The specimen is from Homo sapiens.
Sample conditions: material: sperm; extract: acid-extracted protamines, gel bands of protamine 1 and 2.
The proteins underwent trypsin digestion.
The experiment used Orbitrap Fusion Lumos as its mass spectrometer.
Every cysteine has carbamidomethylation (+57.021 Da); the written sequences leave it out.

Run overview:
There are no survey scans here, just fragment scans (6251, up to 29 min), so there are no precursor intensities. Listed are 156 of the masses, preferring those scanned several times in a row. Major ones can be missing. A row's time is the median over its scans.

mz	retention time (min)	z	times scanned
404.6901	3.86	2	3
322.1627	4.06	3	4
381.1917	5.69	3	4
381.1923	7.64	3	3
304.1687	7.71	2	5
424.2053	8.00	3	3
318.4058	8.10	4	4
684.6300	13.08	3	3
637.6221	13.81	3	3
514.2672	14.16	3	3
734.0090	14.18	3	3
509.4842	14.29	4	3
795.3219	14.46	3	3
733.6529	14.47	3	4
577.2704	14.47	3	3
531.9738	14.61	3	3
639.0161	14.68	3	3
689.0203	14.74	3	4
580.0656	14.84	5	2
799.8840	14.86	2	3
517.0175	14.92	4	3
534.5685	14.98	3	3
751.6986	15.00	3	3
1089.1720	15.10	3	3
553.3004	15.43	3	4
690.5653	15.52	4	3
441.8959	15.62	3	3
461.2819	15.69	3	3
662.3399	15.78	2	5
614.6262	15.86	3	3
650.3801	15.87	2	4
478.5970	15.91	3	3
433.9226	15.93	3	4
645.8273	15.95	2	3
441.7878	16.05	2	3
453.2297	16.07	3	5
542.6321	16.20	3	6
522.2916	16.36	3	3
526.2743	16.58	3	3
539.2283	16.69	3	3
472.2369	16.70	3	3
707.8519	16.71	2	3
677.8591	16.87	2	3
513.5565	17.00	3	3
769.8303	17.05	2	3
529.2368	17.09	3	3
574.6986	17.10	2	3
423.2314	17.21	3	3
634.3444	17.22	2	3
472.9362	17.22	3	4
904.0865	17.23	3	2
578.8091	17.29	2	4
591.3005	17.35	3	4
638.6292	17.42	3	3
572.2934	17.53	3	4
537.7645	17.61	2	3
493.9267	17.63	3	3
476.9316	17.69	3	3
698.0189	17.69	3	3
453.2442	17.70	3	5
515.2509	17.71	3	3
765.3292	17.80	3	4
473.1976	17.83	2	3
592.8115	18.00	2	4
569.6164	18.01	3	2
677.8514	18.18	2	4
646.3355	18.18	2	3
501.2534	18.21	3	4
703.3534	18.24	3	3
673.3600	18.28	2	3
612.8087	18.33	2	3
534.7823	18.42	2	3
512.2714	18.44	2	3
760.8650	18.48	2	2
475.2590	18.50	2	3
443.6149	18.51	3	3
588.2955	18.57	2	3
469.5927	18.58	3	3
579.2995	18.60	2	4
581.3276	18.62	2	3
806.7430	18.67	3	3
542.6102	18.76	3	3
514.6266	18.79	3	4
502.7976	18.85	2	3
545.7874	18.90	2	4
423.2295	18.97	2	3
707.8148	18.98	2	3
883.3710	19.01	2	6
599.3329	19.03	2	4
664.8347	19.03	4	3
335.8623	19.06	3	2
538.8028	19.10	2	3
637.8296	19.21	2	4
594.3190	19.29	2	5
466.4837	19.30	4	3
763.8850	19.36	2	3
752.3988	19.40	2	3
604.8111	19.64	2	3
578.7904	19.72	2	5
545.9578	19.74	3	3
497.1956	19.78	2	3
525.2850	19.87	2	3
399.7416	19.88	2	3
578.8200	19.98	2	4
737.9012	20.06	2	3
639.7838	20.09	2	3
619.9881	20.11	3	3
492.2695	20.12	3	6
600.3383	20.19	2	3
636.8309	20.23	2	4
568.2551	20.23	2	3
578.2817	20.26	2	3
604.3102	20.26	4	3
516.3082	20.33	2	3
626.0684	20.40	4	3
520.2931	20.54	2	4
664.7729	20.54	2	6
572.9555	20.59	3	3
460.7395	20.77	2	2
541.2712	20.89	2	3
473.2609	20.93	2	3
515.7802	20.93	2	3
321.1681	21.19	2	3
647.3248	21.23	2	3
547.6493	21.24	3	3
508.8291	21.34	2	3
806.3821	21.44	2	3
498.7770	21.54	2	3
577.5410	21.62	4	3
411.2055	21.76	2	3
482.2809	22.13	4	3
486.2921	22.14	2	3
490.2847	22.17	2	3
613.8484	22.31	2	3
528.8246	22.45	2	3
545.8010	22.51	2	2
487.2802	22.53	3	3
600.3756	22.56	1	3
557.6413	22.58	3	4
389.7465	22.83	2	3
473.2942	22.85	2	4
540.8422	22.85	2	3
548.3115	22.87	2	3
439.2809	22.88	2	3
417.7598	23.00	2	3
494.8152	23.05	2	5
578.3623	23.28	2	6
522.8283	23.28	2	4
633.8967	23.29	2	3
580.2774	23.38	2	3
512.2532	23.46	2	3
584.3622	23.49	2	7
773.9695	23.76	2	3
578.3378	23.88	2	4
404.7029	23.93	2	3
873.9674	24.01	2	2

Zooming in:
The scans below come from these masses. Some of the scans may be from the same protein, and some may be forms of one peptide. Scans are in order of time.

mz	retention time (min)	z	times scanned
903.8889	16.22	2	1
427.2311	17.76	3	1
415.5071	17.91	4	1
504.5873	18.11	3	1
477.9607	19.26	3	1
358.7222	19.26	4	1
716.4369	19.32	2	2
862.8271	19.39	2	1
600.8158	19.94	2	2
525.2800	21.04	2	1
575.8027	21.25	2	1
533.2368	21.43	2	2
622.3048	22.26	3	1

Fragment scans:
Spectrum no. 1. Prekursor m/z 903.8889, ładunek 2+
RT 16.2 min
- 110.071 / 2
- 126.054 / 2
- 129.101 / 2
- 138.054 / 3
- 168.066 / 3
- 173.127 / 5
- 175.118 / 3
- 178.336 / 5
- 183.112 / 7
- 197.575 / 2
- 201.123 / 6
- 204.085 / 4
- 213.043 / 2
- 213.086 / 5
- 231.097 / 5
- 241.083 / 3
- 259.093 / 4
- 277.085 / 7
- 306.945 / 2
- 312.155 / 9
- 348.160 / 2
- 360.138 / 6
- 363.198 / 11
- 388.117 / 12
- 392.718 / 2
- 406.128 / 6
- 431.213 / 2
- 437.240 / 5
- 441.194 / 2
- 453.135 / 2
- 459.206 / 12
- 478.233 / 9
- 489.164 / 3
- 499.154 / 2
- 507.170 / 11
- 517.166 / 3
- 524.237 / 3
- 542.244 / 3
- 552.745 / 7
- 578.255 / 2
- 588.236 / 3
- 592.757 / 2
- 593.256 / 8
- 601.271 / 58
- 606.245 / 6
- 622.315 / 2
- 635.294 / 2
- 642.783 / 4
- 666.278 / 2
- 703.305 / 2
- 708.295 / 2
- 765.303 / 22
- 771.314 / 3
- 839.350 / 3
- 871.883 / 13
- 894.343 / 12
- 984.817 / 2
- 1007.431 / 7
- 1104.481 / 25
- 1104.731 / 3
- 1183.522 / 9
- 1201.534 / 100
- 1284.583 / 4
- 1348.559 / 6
Fragment annotation: 173.127 -> a(2)+, 175.118 -> y(1)+, 183.112 -> b(2)-H2O+, 201.123 -> b(2)+, 213.086 -> internal TE-H2O, 231.097 -> internal TE, 241.083 -> internal EE-H2O, 259.093 -> internal EE, 277.085 -> internal EM[Oxidation], 312.155 -> b(3)-H2O+, 360.138 -> internal TEE, 363.198 -> y(3)+, 388.117 -> internal EEM[Oxidation]-H2O, 406.128 -> internal EEM[Oxidation], 431.213 -> a(4)+, 437.240 -> internal PPLE, 441.194 -> b(4)-H2O+, 459.206 -> b(4)+, 478.233 -> y(4)+, 542.244 -> b(5)-CH4SO+, 552.745 -> y(10)++, 588.236 -> b(5)-H2O+, 592.757 -> y(11)-NH3++, 593.256 -> y(5)+, 601.271 -> y(11)++, 606.245 -> b(5)+, 666.278 -> y(12)-NH3++, 703.305 -> b(6)+, 765.303 -> y(7)+, 894.343 -> y(8)+, 1007.431 -> y(9)+, 1104.481 -> y(10)+, 1183.522 -> y(11)-H2O+, 1201.534 -> y(11)+, 1348.559 -> y(12)+
Best hit: VTEEM[Oxidation]PPLEGDDDTSR [99%]
Protein: Heat shock protein HSP 90-alpha (HSP90AA1, P07900) (or a close relative)

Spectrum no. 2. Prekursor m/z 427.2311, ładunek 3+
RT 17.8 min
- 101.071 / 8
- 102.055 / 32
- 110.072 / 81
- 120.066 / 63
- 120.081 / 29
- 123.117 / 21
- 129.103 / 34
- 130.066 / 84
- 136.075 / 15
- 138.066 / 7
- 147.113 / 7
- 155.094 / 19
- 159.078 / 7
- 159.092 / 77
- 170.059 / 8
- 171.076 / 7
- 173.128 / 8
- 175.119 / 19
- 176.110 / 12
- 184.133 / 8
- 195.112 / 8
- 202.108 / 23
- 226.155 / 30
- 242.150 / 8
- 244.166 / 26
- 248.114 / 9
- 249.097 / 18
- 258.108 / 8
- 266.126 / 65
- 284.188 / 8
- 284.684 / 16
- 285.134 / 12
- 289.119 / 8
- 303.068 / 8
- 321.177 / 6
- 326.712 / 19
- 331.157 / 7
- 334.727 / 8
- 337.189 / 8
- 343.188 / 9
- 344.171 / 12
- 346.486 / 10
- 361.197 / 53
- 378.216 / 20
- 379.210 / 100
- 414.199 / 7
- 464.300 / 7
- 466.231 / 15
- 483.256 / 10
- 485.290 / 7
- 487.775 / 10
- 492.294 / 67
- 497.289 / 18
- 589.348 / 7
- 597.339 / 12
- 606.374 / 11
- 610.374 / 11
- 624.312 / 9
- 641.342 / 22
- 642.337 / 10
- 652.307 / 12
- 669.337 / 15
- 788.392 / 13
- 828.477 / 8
Fragment annotation: 101.071 -> Imm-Q, 102.055 -> y(1)-H2O+, 110.072 -> Imm-H, 120.066 -> y(1)+, 159.092 -> Imm-W, 226.155 -> internal PK, 242.150 -> internal QI, 248.114 -> b(2)-H2O+, 249.097 -> b(2)-NH3+, 258.108 -> internal EQ, 266.126 -> b(2)+, 361.197 -> b(3)-H2O+, 379.210 -> b(3)+, 464.300 -> a(4)+, 483.256 -> internal PKEQ, 487.775 -> b(8)++, 492.294 -> b(4)+, 589.348 -> b(5)+, 669.337 -> internal PKEQW, 788.392 -> y(6)+, 828.477 -> b(7)-H2O+
Best hit: HQILPKEQWT [99%]
Protein: Cytochrome b-c1 complex subunit 7 (UQCRB, P14927)

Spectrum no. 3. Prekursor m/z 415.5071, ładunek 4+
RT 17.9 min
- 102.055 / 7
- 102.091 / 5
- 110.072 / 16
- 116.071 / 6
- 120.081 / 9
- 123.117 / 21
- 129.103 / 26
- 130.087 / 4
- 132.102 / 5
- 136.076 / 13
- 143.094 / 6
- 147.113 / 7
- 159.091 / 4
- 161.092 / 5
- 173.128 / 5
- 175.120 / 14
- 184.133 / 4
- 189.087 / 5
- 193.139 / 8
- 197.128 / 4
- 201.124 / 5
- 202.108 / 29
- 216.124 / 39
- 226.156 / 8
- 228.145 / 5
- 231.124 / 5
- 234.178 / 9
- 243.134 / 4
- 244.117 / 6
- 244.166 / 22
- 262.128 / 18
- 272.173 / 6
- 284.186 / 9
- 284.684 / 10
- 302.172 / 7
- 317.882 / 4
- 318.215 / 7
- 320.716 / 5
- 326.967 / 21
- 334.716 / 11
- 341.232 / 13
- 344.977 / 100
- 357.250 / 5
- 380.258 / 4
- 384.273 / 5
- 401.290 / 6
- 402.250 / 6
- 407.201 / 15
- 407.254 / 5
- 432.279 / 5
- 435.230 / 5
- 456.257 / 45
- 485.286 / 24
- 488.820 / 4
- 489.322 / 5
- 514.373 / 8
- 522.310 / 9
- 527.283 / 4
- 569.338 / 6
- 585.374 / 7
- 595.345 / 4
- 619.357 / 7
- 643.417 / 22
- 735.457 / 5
Fragment annotation: 110.072 -> Imm-H, 129.103 -> y(1)-H2O+, 130.087 -> y(1)-NH3+, 147.113 -> y(1)+, 226.156 -> y(2)-H2O+, 228.145 -> b(2)+, 244.166 -> y(2)+, 341.232 -> b(3)+, 357.250 -> y(3)+, 432.279 -> y(7)++, 456.257 -> b(4)+, 488.820 -> y(8)++, 489.322 -> y(8)++ 13C, 522.310 -> b(9)-H2O++, 569.338 -> b(5)+, 595.345 -> b(10)++, 735.457 -> y(6)+
Best hit: RALDLNLKHQILPK [99%]
Protein: Cytochrome b-c1 complex subunit 7 (UQCRB, P14927)

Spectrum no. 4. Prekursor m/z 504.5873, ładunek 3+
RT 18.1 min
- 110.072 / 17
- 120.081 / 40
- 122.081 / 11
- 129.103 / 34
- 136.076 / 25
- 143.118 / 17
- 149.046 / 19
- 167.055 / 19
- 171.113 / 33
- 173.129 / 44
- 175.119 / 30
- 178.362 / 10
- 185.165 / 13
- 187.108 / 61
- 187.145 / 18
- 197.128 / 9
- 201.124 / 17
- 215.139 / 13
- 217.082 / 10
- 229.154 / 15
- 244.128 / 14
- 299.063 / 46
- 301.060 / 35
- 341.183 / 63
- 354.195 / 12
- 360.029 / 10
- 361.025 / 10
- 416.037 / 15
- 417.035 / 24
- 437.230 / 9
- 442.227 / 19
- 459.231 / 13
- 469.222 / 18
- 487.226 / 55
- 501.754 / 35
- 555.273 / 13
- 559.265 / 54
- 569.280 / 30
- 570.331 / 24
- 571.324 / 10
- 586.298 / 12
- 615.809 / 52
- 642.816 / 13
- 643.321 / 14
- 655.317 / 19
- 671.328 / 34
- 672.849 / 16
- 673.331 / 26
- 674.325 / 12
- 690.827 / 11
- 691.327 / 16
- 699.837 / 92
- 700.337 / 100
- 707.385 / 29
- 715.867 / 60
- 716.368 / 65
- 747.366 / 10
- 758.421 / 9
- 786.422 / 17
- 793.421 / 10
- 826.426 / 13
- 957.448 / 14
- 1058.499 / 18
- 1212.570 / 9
Fragment annotation: 110.072 -> Imm-H, 120.081 -> Imm-F, 143.118 -> a(2)+, 171.113 -> b(2)+, 187.108 -> y(2)+, 244.128 -> y(3)+, 341.183 -> y(4)+, 354.195 -> y(7)++, 442.227 -> y(5)+, 569.280 -> y(11)++, 570.331 -> y(6)+, 586.298 -> b(11)++, 642.816 -> y(12)++, 643.321 -> y(12)++ 13C, 671.328 -> y(13)++, 690.827 -> y(14)-H2O++, 691.327 -> y(14)-NH3++, 699.837 -> y(14)++, 700.337 -> y(14)++ 13C, 707.385 -> y(7)+
Best hit: LGGFSDDLHKTPGPA [99%]
Protein: Ciliary microtubule associated protein 1A (CIMAP1A, Q96PU9)

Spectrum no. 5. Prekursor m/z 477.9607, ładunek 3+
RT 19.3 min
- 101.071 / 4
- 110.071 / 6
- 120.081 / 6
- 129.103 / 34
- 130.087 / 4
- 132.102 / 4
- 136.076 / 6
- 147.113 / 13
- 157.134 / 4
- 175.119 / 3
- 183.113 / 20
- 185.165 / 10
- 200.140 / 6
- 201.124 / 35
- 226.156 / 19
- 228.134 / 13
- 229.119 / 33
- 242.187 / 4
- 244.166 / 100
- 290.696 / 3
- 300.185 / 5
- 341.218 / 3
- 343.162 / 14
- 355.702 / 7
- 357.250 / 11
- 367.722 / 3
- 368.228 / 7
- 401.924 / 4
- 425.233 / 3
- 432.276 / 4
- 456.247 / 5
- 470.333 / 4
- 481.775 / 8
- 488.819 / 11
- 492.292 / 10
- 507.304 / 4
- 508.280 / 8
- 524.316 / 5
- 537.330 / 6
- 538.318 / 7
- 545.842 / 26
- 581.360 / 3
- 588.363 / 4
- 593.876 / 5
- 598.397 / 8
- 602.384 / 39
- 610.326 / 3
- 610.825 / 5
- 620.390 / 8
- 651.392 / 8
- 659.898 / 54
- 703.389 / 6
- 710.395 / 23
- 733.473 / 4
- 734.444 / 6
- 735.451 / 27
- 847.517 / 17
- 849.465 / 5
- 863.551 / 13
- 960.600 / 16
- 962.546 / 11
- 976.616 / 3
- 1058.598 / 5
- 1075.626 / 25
Compared with scan 3, the neutral mass is about 227.14 Da lighter. Recurring here: scan 3's y(1)+, y(2)+, y(3)+, y(6)+, y(7)++ and y(8)++. Shifted by that mass, divided by the ion's charge: that scan's b(4)+ to 229.119 (b(2)+ here), b(10)++ to 481.775 (b(8)++ here).
Fragment annotation: 101.071 -> Imm-Q, 110.071 -> Imm-H, 129.103 -> y(1)-H2O+, 130.087 -> y(1)-NH3+, 147.113 -> y(1)+, 200.140 -> internal LN-CO, 201.124 -> a(2)+, 226.156 -> y(2)-H2O+, 228.134 -> internal LN, 229.119 -> b(2)+, 242.187 -> internal LK, 244.166 -> y(2)+, 341.218 -> internal LNL, 343.162 -> internal DLN, 357.250 -> y(3)+, 368.228 -> y(6)++, 401.924 -> y(10)+++, 432.276 -> y(7)++, 456.247 -> b(4)+, 470.333 -> y(4)+, 481.775 -> b(8)++, 488.819 -> y(8)++, 492.292 -> internal HQIL, 507.304 -> internal LKHQ, 537.330 -> y(9)-NH3++, 538.318 -> b(9)++, 545.842 -> y(9)++, 593.876 -> y(10)-NH3++, 598.397 -> y(5)+, 602.384 -> y(10)++, 659.898 -> y(11)++, 735.451 -> y(6)+, 863.551 -> y(7)+, 962.546 -> b(8)+, 1058.598 -> b(9)-NH3+, 1075.626 -> b(9)+
Best hit: LDLNLKHQILPK [99%]
Protein: Cytochrome b-c1 complex subunit 7 (UQCRB, P14927)

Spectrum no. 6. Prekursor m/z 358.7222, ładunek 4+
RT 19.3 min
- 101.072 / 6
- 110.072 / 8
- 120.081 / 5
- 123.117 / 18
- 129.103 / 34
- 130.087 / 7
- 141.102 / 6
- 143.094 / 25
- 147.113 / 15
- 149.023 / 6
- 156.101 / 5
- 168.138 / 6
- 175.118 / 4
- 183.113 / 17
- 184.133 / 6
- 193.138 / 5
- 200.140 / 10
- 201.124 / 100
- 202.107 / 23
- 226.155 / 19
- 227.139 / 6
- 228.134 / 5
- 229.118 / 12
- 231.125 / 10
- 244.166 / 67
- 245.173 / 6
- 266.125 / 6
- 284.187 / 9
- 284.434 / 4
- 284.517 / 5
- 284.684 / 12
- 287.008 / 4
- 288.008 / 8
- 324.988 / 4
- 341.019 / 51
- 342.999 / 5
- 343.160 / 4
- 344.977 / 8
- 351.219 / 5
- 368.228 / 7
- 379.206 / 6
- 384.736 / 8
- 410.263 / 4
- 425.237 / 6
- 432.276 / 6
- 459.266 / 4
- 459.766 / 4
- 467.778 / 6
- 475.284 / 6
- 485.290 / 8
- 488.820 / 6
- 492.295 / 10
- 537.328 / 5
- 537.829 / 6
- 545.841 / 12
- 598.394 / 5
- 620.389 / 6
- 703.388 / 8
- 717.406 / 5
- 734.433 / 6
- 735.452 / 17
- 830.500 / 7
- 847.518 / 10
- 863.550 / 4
Same neutral mass as scan 5, in a different charge state and at about the same time. Recurring here: scan 5's y(2)+, y(5)+, y(6)+, y(6)++, y(7)+, y(7)++, y(8)++ and y(9)++.
Fragment annotation: 101.072 -> Imm-Q, 110.072 -> Imm-H, 129.103 -> y(1)-H2O+, 130.087 -> y(1)-NH3+, 147.113 -> y(1)+, 201.124 -> a(2)+, 226.155 -> y(2)-H2O+, 227.139 -> y(2)-NH3+, 229.118 -> b(2)+, 244.166 -> y(2)+, 343.160 -> internal DLN, 368.228 -> y(6)++, 432.276 -> y(7)++, 488.820 -> y(8)++, 492.295 -> internal HQIL, 537.328 -> y(9)-NH3++, 537.829 -> y(9)-NH3++ 13C, 545.841 -> y(9)++, 598.394 -> y(5)+, 735.452 -> y(6)+, 863.550 -> y(7)+
Best hit: LDLNLKHQILPK [99%]
Protein: Cytochrome b-c1 complex subunit 7 (UQCRB, P14927)

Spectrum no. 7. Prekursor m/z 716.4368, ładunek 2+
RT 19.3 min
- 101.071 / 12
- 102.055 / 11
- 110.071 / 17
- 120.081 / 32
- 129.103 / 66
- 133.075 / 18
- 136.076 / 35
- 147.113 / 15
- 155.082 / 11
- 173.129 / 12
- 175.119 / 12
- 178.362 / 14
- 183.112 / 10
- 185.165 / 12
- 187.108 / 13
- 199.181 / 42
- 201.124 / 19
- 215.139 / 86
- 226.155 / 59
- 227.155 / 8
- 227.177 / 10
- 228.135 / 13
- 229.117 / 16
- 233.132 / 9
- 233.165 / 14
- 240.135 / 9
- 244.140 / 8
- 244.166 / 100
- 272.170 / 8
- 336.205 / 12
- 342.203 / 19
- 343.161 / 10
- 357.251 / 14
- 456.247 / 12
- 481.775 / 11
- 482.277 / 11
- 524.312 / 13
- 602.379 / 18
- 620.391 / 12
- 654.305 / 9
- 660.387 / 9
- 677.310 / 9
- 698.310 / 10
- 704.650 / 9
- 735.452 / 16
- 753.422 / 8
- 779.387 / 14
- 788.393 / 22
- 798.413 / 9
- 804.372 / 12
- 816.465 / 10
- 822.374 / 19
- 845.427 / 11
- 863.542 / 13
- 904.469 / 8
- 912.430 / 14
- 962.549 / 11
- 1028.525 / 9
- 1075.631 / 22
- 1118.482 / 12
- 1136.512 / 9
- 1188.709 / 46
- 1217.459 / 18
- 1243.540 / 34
The same neutral mass as scan 6, at another charge and at about the same time. The peaks in common include scan 6's b(2)+, y(1)+, y(2)+, y(6)+ and y(7)+.
Fragment annotation: 101.071 -> Imm-Q, 110.071 -> Imm-H, 129.103 -> y(1)-H2O+, 147.113 -> y(1)+, 201.124 -> a(2)+, 226.155 -> y(2)-H2O+, 229.117 -> b(2)+, 244.166 -> y(2)+, 342.203 -> b(3)+, 343.161 -> internal DLN, 357.251 -> y(3)+, 456.247 -> b(4)+, 481.775 -> b(8)++, 482.277 -> b(8)++ 13C, 602.379 -> y(10)++, 735.452 -> y(6)+, 816.465 -> b(7)-H2O+, 863.542 -> y(7)+, 962.549 -> b(8)+, 1075.631 -> b(9)+, 1188.709 -> b(10)+
Best hit: LDLNLKHQILPK [99%]
Protein: Cytochrome b-c1 complex subunit 7 (UQCRB, P14927)

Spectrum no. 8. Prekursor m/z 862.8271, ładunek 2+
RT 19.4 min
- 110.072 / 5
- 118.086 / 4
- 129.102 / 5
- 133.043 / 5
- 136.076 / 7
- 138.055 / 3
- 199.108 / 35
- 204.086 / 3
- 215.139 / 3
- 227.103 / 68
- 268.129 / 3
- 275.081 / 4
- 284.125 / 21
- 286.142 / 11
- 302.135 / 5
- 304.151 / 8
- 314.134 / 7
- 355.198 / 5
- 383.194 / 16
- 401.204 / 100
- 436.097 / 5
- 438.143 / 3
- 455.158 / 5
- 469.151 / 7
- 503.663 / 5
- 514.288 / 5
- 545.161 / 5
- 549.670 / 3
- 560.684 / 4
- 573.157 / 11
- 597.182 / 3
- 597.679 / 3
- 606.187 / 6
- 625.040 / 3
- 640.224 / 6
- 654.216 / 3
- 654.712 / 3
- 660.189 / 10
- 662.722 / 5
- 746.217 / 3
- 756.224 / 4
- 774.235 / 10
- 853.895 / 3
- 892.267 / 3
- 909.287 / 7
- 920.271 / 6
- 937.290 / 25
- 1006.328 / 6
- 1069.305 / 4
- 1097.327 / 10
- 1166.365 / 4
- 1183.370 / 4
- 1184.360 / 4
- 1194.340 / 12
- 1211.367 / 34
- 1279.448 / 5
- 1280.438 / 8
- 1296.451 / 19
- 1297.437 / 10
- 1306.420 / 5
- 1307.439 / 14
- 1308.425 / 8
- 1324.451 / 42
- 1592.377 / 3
Fragment annotation: 110.072 -> Imm-H, 118.086 -> y(1)+, 133.043 -> a(1)+, 136.076 -> Imm-Y, 199.108 -> internal PE-CO, 227.103 -> internal PE, 275.081 -> internal CN, 284.125 -> internal PEG, 286.142 -> y(3)-H2O+, 304.151 -> y(3)+, 383.194 -> y(4)-H2O+, 401.204 -> y(4)+, 436.097 -> b(3)+, 438.143 -> internal NYC, 469.151 -> b(7)++, 514.288 -> y(5)+, 545.161 -> a(4)+, 573.157 -> b(4)+, 597.182 -> b(9)-H2O++, 597.679 -> b(9)-NH3++, 606.187 -> b(9)++, 654.216 -> b(10)-NH3++, 654.712 -> b(10)-NH3++ 13C, 660.189 -> b(5)+, 756.224 -> b(6)-H2O+, 774.235 -> b(6)+, 920.271 -> b(7)-NH3+, 937.290 -> b(7)+, 1097.327 -> b(8)+, 1183.370 -> a(9)+, 1194.340 -> b(9)-NH3+, 1211.367 -> b(9)+, 1296.451 -> a(10)+, 1324.451 -> b(10)+
Best hit: CCDHSNYCNLPEGV [99%]
Protein: Prostate and testis expressed protein 2 (PATE2, Q6UY27)

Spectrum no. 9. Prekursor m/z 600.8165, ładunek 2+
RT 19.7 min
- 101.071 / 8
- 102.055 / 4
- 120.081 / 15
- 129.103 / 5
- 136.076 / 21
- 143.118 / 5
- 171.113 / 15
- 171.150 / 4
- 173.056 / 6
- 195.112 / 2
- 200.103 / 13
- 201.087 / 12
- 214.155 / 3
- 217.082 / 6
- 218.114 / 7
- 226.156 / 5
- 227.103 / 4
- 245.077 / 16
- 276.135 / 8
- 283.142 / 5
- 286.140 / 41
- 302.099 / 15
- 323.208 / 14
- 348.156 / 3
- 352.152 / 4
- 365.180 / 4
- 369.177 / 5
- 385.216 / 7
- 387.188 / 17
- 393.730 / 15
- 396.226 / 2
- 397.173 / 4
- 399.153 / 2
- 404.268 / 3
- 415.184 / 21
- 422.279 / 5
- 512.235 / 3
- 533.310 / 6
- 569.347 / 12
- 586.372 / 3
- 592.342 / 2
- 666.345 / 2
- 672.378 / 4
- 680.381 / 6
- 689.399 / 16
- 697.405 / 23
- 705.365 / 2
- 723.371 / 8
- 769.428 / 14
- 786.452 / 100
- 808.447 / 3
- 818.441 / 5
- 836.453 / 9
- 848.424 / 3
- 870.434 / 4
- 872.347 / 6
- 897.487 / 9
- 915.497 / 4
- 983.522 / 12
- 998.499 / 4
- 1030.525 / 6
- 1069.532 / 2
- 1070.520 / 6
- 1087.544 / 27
Fragment annotation: 101.071 -> Imm-Q, 102.055 -> Imm-E, 120.081 -> Imm-F, 143.118 -> a(2)+, 171.113 -> b(2)+, 173.056 -> internal GD, 195.112 -> internal PP, 200.103 -> y(2)-H2O+, 201.087 -> y(2)-NH3+, 217.082 -> internal DE-CO, 218.114 -> y(2)+, 226.156 -> internal PK, 227.103 -> internal EP, 245.077 -> internal DE, 276.135 -> internal FQ, 286.140 -> b(3)+, 302.099 -> internal GDE, 323.208 -> internal PPK, 348.156 -> y(3)-NH3+, 365.180 -> y(3)+, 385.216 -> y(7)-NH3++, 387.188 -> a(4)+, 393.730 -> y(7)++, 397.173 -> b(4)-H2O+, 399.153 -> internal GDEP, 415.184 -> b(4)+, 422.279 -> internal PPKV, 512.235 -> b(5)+, 569.347 -> internal PPKVF, 592.342 -> y(5)+, 672.378 -> y(6)-NH3+, 689.399 -> y(6)+, 697.405 -> internal PPKVFQ, 769.428 -> y(7)-NH3+, 786.452 -> y(7)+, 818.441 -> b(8)-H2O+, 836.453 -> b(8)+, 897.487 -> y(8)-H2O+, 915.497 -> y(8)+, 983.522 -> b(9)+, 1030.525 -> y(9)+, 1069.532 -> y(10)-H2O+, 1070.520 -> y(10)-NH3+, 1087.544 -> y(10)+
Best hit: IGDEPPKVFQA [99%]
Protein: Myeloid leukemia factor 1 (MLF1, P58340)

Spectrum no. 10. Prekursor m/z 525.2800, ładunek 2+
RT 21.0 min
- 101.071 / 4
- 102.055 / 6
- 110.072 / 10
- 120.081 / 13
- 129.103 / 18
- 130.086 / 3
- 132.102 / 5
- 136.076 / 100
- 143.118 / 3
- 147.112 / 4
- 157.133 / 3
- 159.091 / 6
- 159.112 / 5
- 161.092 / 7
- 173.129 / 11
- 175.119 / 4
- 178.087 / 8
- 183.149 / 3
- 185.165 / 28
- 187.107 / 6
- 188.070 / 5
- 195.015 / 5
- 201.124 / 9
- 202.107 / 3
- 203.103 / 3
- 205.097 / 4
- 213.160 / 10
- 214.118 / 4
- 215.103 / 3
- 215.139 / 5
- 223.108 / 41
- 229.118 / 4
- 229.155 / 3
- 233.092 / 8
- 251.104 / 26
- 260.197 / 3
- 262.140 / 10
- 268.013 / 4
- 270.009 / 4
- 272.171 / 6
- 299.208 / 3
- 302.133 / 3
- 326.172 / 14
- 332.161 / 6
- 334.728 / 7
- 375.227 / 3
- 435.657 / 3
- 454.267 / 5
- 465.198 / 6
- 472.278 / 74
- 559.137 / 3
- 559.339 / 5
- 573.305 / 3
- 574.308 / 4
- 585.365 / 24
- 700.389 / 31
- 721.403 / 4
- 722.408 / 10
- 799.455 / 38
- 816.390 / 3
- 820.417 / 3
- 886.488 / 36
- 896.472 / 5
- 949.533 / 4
Fragment annotation: 129.103 -> y(1)-H2O+, 130.086 -> y(1)-NH3+, 136.076 -> Imm-Y, 147.112 -> y(1)+, 159.112 -> internal SV-CO, 187.107 -> internal SV, 201.124 -> internal DI-CO, 215.103 -> internal VD, 223.108 -> a(2)+, 229.118 -> internal DI, 233.092 -> b(2)-H2O+, 251.104 -> b(2)+, 262.140 -> y(2)+, 302.133 -> internal SVD, 326.172 -> internal DIP, 332.161 -> b(3)-H2O+, 375.227 -> y(3)+, 454.267 -> y(4)-H2O+, 465.198 -> b(4)+, 472.278 -> y(4)+, 585.365 -> y(5)+, 700.389 -> y(6)+, 799.455 -> y(7)+, 886.488 -> y(8)+
Best hit: YSVDIPLDK [99%]
Protein: Large ribosomal subunit protein eL27 (RPL27, P61353)

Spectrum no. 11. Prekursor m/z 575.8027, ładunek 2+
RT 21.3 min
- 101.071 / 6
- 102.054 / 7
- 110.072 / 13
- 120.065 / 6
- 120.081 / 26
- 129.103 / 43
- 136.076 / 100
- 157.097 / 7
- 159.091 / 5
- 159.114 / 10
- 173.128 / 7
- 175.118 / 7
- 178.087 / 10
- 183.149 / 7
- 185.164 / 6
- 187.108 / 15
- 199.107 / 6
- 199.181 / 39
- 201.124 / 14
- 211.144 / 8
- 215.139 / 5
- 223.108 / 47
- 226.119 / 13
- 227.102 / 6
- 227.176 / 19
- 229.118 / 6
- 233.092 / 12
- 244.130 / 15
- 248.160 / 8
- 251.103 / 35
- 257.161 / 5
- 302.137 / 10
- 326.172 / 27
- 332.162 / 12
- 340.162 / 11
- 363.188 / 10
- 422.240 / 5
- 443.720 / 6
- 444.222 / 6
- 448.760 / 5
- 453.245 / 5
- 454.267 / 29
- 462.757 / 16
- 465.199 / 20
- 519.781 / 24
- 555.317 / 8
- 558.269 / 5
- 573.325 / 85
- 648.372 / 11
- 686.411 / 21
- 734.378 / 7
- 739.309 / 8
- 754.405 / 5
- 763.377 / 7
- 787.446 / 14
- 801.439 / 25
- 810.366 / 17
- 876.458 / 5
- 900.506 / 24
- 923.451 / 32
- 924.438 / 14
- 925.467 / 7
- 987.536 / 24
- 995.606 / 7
Compared with scan 10, this peptide measures about 101.05 Da heavier. Recurring here: that scan's b(2)+ and b(4)+. Moved by the same mass: scan 10's y(1)+ to 248.160 (y(2)+ here), y(2)+ to 363.188 (y(3)+ here), y(4)+ to 573.325 (y(5)+ here), y(5)+ to 686.411 (y(6)+ here), y(6)+ to 801.439 (y(7)+ here).
Fragment annotation: 102.054 -> y(1)-H2O+, 120.065 -> y(1)+, 136.076 -> Imm-Y, 159.114 -> internal SV-CO, 183.149 -> internal IP-CO, 187.108 -> internal SV, 201.124 -> internal DI-CO, 211.144 -> internal IP, 223.108 -> a(2)+, 229.118 -> internal DI, 233.092 -> b(2)-H2O+, 244.130 -> internal DK, 248.160 -> y(2)+, 251.103 -> b(2)+, 302.137 -> internal SVD, 326.172 -> internal DIP, 332.162 -> b(3)-H2O+, 363.188 -> y(3)+, 454.267 -> internal PLDK, 465.199 -> b(4)+, 555.317 -> y(5)-H2O+, 573.325 -> y(5)+, 686.411 -> y(6)+, 801.439 -> y(7)+, 900.506 -> y(8)+, 987.536 -> y(9)+
Best hit: YSVDIPLDKT [99%]
Protein: Large ribosomal subunit protein eL27 (RPL27, P61353)

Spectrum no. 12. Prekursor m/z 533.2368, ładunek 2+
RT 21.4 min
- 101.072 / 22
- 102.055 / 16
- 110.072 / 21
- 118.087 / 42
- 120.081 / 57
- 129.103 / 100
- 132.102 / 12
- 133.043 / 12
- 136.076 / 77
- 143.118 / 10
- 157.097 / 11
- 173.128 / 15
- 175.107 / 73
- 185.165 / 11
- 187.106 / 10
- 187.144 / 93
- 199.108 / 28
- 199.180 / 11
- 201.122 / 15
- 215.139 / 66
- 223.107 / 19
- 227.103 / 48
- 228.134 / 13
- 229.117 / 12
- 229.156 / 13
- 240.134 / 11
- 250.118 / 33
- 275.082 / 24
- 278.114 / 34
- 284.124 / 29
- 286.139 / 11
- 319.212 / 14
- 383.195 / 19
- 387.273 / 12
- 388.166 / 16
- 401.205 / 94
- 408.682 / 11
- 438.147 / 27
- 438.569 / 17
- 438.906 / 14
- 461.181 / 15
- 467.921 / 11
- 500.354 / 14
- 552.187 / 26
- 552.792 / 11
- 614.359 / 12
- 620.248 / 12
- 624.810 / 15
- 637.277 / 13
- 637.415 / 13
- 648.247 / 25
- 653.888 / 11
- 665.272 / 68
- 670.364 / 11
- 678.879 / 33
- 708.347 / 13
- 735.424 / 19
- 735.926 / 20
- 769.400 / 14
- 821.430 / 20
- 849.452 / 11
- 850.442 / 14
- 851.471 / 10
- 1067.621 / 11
Against scan 8, the neutral mass is about 659.18 Da lighter. Recurring here: scan 8's y(1)+ and y(4)+. Shifted by that mass: scan 8's b(7)+ to 278.114 (b(2)+ here), b(8)+ to 438.147 (b(3)+ here), b(9)+ to 552.187 (b(4)+ here), b(10)+ to 665.272 (b(5)+ here).
Fragment annotation: 102.055 -> Imm-E, 118.087 -> y(1)+, 133.043 -> Imm-C(cam), 136.076 -> Imm-Y, 157.097 -> y(2)-H2O+, 175.107 -> y(2)+, 250.118 -> a(2)+, 278.114 -> b(2)+, 284.124 -> internal PEG, 286.139 -> y(3)-H2O+, 383.195 -> y(4)-H2O+, 388.166 -> internal CNL, 401.205 -> y(4)+, 438.147 -> b(3)+, 552.187 -> b(4)+, 637.277 -> a(5)+, 648.247 -> b(5)-NH3+, 665.272 -> b(5)+
Best hit: NYCNLPEGV [99%]
Protein: Prostate and testis expressed protein 2 (PATE2, Q6UY27)

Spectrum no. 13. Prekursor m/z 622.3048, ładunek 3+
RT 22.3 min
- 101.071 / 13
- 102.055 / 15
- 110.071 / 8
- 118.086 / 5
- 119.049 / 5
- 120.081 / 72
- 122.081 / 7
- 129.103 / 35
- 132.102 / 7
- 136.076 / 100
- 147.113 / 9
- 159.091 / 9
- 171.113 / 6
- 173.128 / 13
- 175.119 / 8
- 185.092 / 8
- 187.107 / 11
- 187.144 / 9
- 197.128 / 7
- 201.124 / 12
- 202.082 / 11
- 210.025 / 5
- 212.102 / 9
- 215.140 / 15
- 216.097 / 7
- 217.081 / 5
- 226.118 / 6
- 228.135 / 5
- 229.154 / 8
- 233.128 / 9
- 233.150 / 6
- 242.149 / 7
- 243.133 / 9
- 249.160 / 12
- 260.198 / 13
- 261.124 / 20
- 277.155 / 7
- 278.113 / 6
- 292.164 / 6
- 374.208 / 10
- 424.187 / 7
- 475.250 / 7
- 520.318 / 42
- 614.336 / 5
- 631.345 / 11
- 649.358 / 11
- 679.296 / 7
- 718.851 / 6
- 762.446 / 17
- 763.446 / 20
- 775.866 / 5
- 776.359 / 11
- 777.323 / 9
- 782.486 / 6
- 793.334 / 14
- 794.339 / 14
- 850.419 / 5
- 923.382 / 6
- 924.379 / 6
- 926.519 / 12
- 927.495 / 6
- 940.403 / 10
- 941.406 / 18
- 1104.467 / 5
Fragment annotation: 102.055 -> Imm-E, 120.081 -> Imm-F, 129.103 -> y(1)-H2O+, 136.076 -> Imm-Y, 147.113 -> y(1)+, 215.140 -> internal LE-CO, 233.128 -> internal PY-CO, 243.133 -> internal LE, 249.160 -> internal YL-CO, 260.198 -> y(2)+, 261.124 -> internal PY, 277.155 -> internal YL, 292.164 -> b(2)+, 374.208 -> internal PYL, 520.318 -> y(4)+, 631.345 -> y(5)-H2O+, 649.358 -> y(5)+, 679.296 -> b(5)+, 762.446 -> y(6)+, 793.334 -> b(6)+, 794.339 -> b(12)-H2O++, 923.382 -> b(7)-NH3+, 924.379 -> b(7)-NH3+ 13C, 940.403 -> b(7)+
Best hit: KYEEENFYLEPYLK [99%]
Protein: Cytochrome b-c1 complex subunit 7 (UQCRB, P14927)

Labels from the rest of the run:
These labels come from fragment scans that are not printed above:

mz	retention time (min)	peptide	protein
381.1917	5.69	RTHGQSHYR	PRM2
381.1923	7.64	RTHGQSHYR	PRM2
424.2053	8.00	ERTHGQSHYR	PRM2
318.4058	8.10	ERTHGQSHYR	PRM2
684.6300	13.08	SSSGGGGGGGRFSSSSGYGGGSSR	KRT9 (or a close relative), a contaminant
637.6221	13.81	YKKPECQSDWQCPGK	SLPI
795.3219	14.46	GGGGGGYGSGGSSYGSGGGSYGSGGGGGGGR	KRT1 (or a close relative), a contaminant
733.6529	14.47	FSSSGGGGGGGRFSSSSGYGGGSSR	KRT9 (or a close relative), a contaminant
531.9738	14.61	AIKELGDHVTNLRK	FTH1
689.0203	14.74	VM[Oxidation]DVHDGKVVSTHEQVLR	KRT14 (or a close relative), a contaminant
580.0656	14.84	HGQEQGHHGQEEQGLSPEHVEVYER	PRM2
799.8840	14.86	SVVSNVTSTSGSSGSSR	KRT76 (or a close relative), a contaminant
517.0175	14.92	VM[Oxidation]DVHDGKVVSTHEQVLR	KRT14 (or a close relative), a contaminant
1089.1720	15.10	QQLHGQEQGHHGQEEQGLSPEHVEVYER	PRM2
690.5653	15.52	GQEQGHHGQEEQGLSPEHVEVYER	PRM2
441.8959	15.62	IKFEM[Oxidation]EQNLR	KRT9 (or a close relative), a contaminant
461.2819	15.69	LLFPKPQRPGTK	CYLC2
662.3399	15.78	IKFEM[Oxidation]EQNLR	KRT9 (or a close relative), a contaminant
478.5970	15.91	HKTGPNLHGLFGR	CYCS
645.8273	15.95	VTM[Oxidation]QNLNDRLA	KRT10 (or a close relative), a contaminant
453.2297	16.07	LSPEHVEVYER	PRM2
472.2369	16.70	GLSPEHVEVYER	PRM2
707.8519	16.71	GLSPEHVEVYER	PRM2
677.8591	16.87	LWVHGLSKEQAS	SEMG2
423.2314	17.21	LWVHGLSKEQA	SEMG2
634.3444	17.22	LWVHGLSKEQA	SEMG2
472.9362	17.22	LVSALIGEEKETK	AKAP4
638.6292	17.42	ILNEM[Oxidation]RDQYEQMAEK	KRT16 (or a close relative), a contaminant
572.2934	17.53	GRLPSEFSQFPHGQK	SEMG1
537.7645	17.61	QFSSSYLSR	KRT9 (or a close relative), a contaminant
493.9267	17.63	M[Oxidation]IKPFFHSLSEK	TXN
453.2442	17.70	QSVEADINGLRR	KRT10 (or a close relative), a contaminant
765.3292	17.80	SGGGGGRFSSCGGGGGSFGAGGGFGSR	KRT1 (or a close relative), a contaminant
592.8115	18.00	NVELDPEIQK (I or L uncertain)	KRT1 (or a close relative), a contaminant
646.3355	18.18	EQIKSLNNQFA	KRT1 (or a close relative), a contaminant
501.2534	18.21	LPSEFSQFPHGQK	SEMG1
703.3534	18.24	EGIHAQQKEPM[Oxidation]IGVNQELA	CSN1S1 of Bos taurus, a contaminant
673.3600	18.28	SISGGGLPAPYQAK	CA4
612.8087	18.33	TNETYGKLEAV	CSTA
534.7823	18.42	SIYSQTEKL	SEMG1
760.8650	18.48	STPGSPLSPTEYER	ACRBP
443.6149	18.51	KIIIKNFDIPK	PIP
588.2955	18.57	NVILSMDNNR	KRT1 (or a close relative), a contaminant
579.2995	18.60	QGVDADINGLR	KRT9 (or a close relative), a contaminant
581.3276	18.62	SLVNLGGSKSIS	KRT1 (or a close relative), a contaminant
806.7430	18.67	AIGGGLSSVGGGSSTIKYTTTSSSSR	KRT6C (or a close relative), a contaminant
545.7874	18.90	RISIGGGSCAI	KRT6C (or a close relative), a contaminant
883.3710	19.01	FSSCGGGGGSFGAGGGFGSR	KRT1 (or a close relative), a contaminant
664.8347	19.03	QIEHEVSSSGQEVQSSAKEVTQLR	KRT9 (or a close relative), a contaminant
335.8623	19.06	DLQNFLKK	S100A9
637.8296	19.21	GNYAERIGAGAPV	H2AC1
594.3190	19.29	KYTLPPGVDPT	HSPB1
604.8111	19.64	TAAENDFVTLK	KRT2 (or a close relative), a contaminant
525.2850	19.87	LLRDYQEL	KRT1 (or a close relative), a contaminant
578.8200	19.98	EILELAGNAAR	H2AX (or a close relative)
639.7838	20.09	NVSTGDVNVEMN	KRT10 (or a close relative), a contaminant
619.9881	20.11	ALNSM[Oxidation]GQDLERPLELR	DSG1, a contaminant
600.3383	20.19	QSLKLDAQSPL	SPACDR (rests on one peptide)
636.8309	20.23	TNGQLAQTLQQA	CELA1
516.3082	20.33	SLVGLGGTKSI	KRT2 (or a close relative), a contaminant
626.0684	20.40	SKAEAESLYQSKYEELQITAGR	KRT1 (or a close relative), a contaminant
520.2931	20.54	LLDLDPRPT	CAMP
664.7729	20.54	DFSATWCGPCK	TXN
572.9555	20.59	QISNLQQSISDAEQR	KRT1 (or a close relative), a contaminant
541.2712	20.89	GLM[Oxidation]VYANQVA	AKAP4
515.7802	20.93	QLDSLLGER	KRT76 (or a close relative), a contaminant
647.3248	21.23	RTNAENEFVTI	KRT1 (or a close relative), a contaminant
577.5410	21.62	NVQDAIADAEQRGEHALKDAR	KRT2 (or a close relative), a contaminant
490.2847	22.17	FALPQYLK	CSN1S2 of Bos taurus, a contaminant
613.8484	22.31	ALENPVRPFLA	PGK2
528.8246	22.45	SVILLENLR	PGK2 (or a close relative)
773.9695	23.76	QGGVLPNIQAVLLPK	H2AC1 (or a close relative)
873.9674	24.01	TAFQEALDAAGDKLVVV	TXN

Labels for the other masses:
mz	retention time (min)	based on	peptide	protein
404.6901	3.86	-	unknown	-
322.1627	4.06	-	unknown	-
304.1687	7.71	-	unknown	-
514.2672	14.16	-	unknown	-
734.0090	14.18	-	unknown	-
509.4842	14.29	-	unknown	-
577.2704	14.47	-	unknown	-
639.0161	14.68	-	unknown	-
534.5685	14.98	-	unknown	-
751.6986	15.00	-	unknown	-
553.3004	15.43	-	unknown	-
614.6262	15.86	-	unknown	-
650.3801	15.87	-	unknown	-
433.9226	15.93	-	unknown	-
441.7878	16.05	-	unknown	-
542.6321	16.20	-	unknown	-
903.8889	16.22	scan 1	VTEEM[Oxidation]PPLEGDDDTSR	HSP90AA1 (or a close relative)
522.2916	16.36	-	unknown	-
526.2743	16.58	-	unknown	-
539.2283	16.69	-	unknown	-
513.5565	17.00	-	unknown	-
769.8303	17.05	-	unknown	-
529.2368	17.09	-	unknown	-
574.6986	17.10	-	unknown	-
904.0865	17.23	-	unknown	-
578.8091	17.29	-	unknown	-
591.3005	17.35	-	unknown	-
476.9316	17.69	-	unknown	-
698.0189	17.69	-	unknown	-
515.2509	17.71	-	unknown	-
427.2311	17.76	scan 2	HQILPKEQWT	UQCRB
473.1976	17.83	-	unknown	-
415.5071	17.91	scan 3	RALDLNLKHQILPK	UQCRB
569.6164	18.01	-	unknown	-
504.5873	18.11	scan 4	LGGFSDDLHKTPGPA	CIMAP1A
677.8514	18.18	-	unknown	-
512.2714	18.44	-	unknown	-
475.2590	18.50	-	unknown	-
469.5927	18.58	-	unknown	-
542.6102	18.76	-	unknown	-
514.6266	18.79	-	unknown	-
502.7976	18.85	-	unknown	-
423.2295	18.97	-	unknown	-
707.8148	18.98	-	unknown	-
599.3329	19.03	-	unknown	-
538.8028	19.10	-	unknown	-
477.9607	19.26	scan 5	LDLNLKHQILPK	UQCRB
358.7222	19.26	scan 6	LDLNLKHQILPK	UQCRB
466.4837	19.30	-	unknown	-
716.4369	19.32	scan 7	LDLNLKHQILPK	UQCRB
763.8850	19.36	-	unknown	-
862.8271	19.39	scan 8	CCDHSNYCNLPEGV	PATE2
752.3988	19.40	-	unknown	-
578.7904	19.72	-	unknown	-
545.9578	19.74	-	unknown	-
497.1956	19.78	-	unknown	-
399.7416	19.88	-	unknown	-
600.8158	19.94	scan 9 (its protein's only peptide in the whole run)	IGDEPPKVFQA	MLF1 (rests on one peptide)
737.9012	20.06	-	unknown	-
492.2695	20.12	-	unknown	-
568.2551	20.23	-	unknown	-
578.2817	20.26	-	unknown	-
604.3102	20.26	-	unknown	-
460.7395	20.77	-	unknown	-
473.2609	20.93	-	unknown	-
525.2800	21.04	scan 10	YSVDIPLDK	RPL27
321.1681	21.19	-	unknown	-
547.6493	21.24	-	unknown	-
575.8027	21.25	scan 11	YSVDIPLDKT	RPL27
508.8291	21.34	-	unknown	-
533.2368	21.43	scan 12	NYCNLPEGV	PATE2
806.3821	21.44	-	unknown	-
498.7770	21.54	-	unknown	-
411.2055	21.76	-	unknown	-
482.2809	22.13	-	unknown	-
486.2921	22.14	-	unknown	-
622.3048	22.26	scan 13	KYEEENFYLEPYLK	UQCRB
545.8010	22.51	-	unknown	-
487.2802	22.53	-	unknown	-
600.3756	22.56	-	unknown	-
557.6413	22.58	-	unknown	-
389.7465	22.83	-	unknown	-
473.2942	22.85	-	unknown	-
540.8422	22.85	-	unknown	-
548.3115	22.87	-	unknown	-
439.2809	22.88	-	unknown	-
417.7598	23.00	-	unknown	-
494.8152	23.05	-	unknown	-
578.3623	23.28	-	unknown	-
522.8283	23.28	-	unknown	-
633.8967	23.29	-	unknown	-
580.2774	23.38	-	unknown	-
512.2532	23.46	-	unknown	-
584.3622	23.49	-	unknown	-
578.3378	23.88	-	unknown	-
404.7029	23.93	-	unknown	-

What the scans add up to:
- Scans 2, 3, 5, 6, 7 and 13: 4 peptides of Cytochrome b-c1 complex subunit 7 (UQCRB, P14927). These scans cover residues 65-96 of its 111 residues.
- Scans 8 and 12: 2 peptides of Prostate and testis expressed protein 2 (PATE2, Q6UY27). These scans cover residues 100-113 of its 113 residues.
- Scans 10 and 11: 2 peptides of Large ribosomal subunit protein eL27 (RPL27, P61353). These scans cover residues 85-94 of its 136 residues.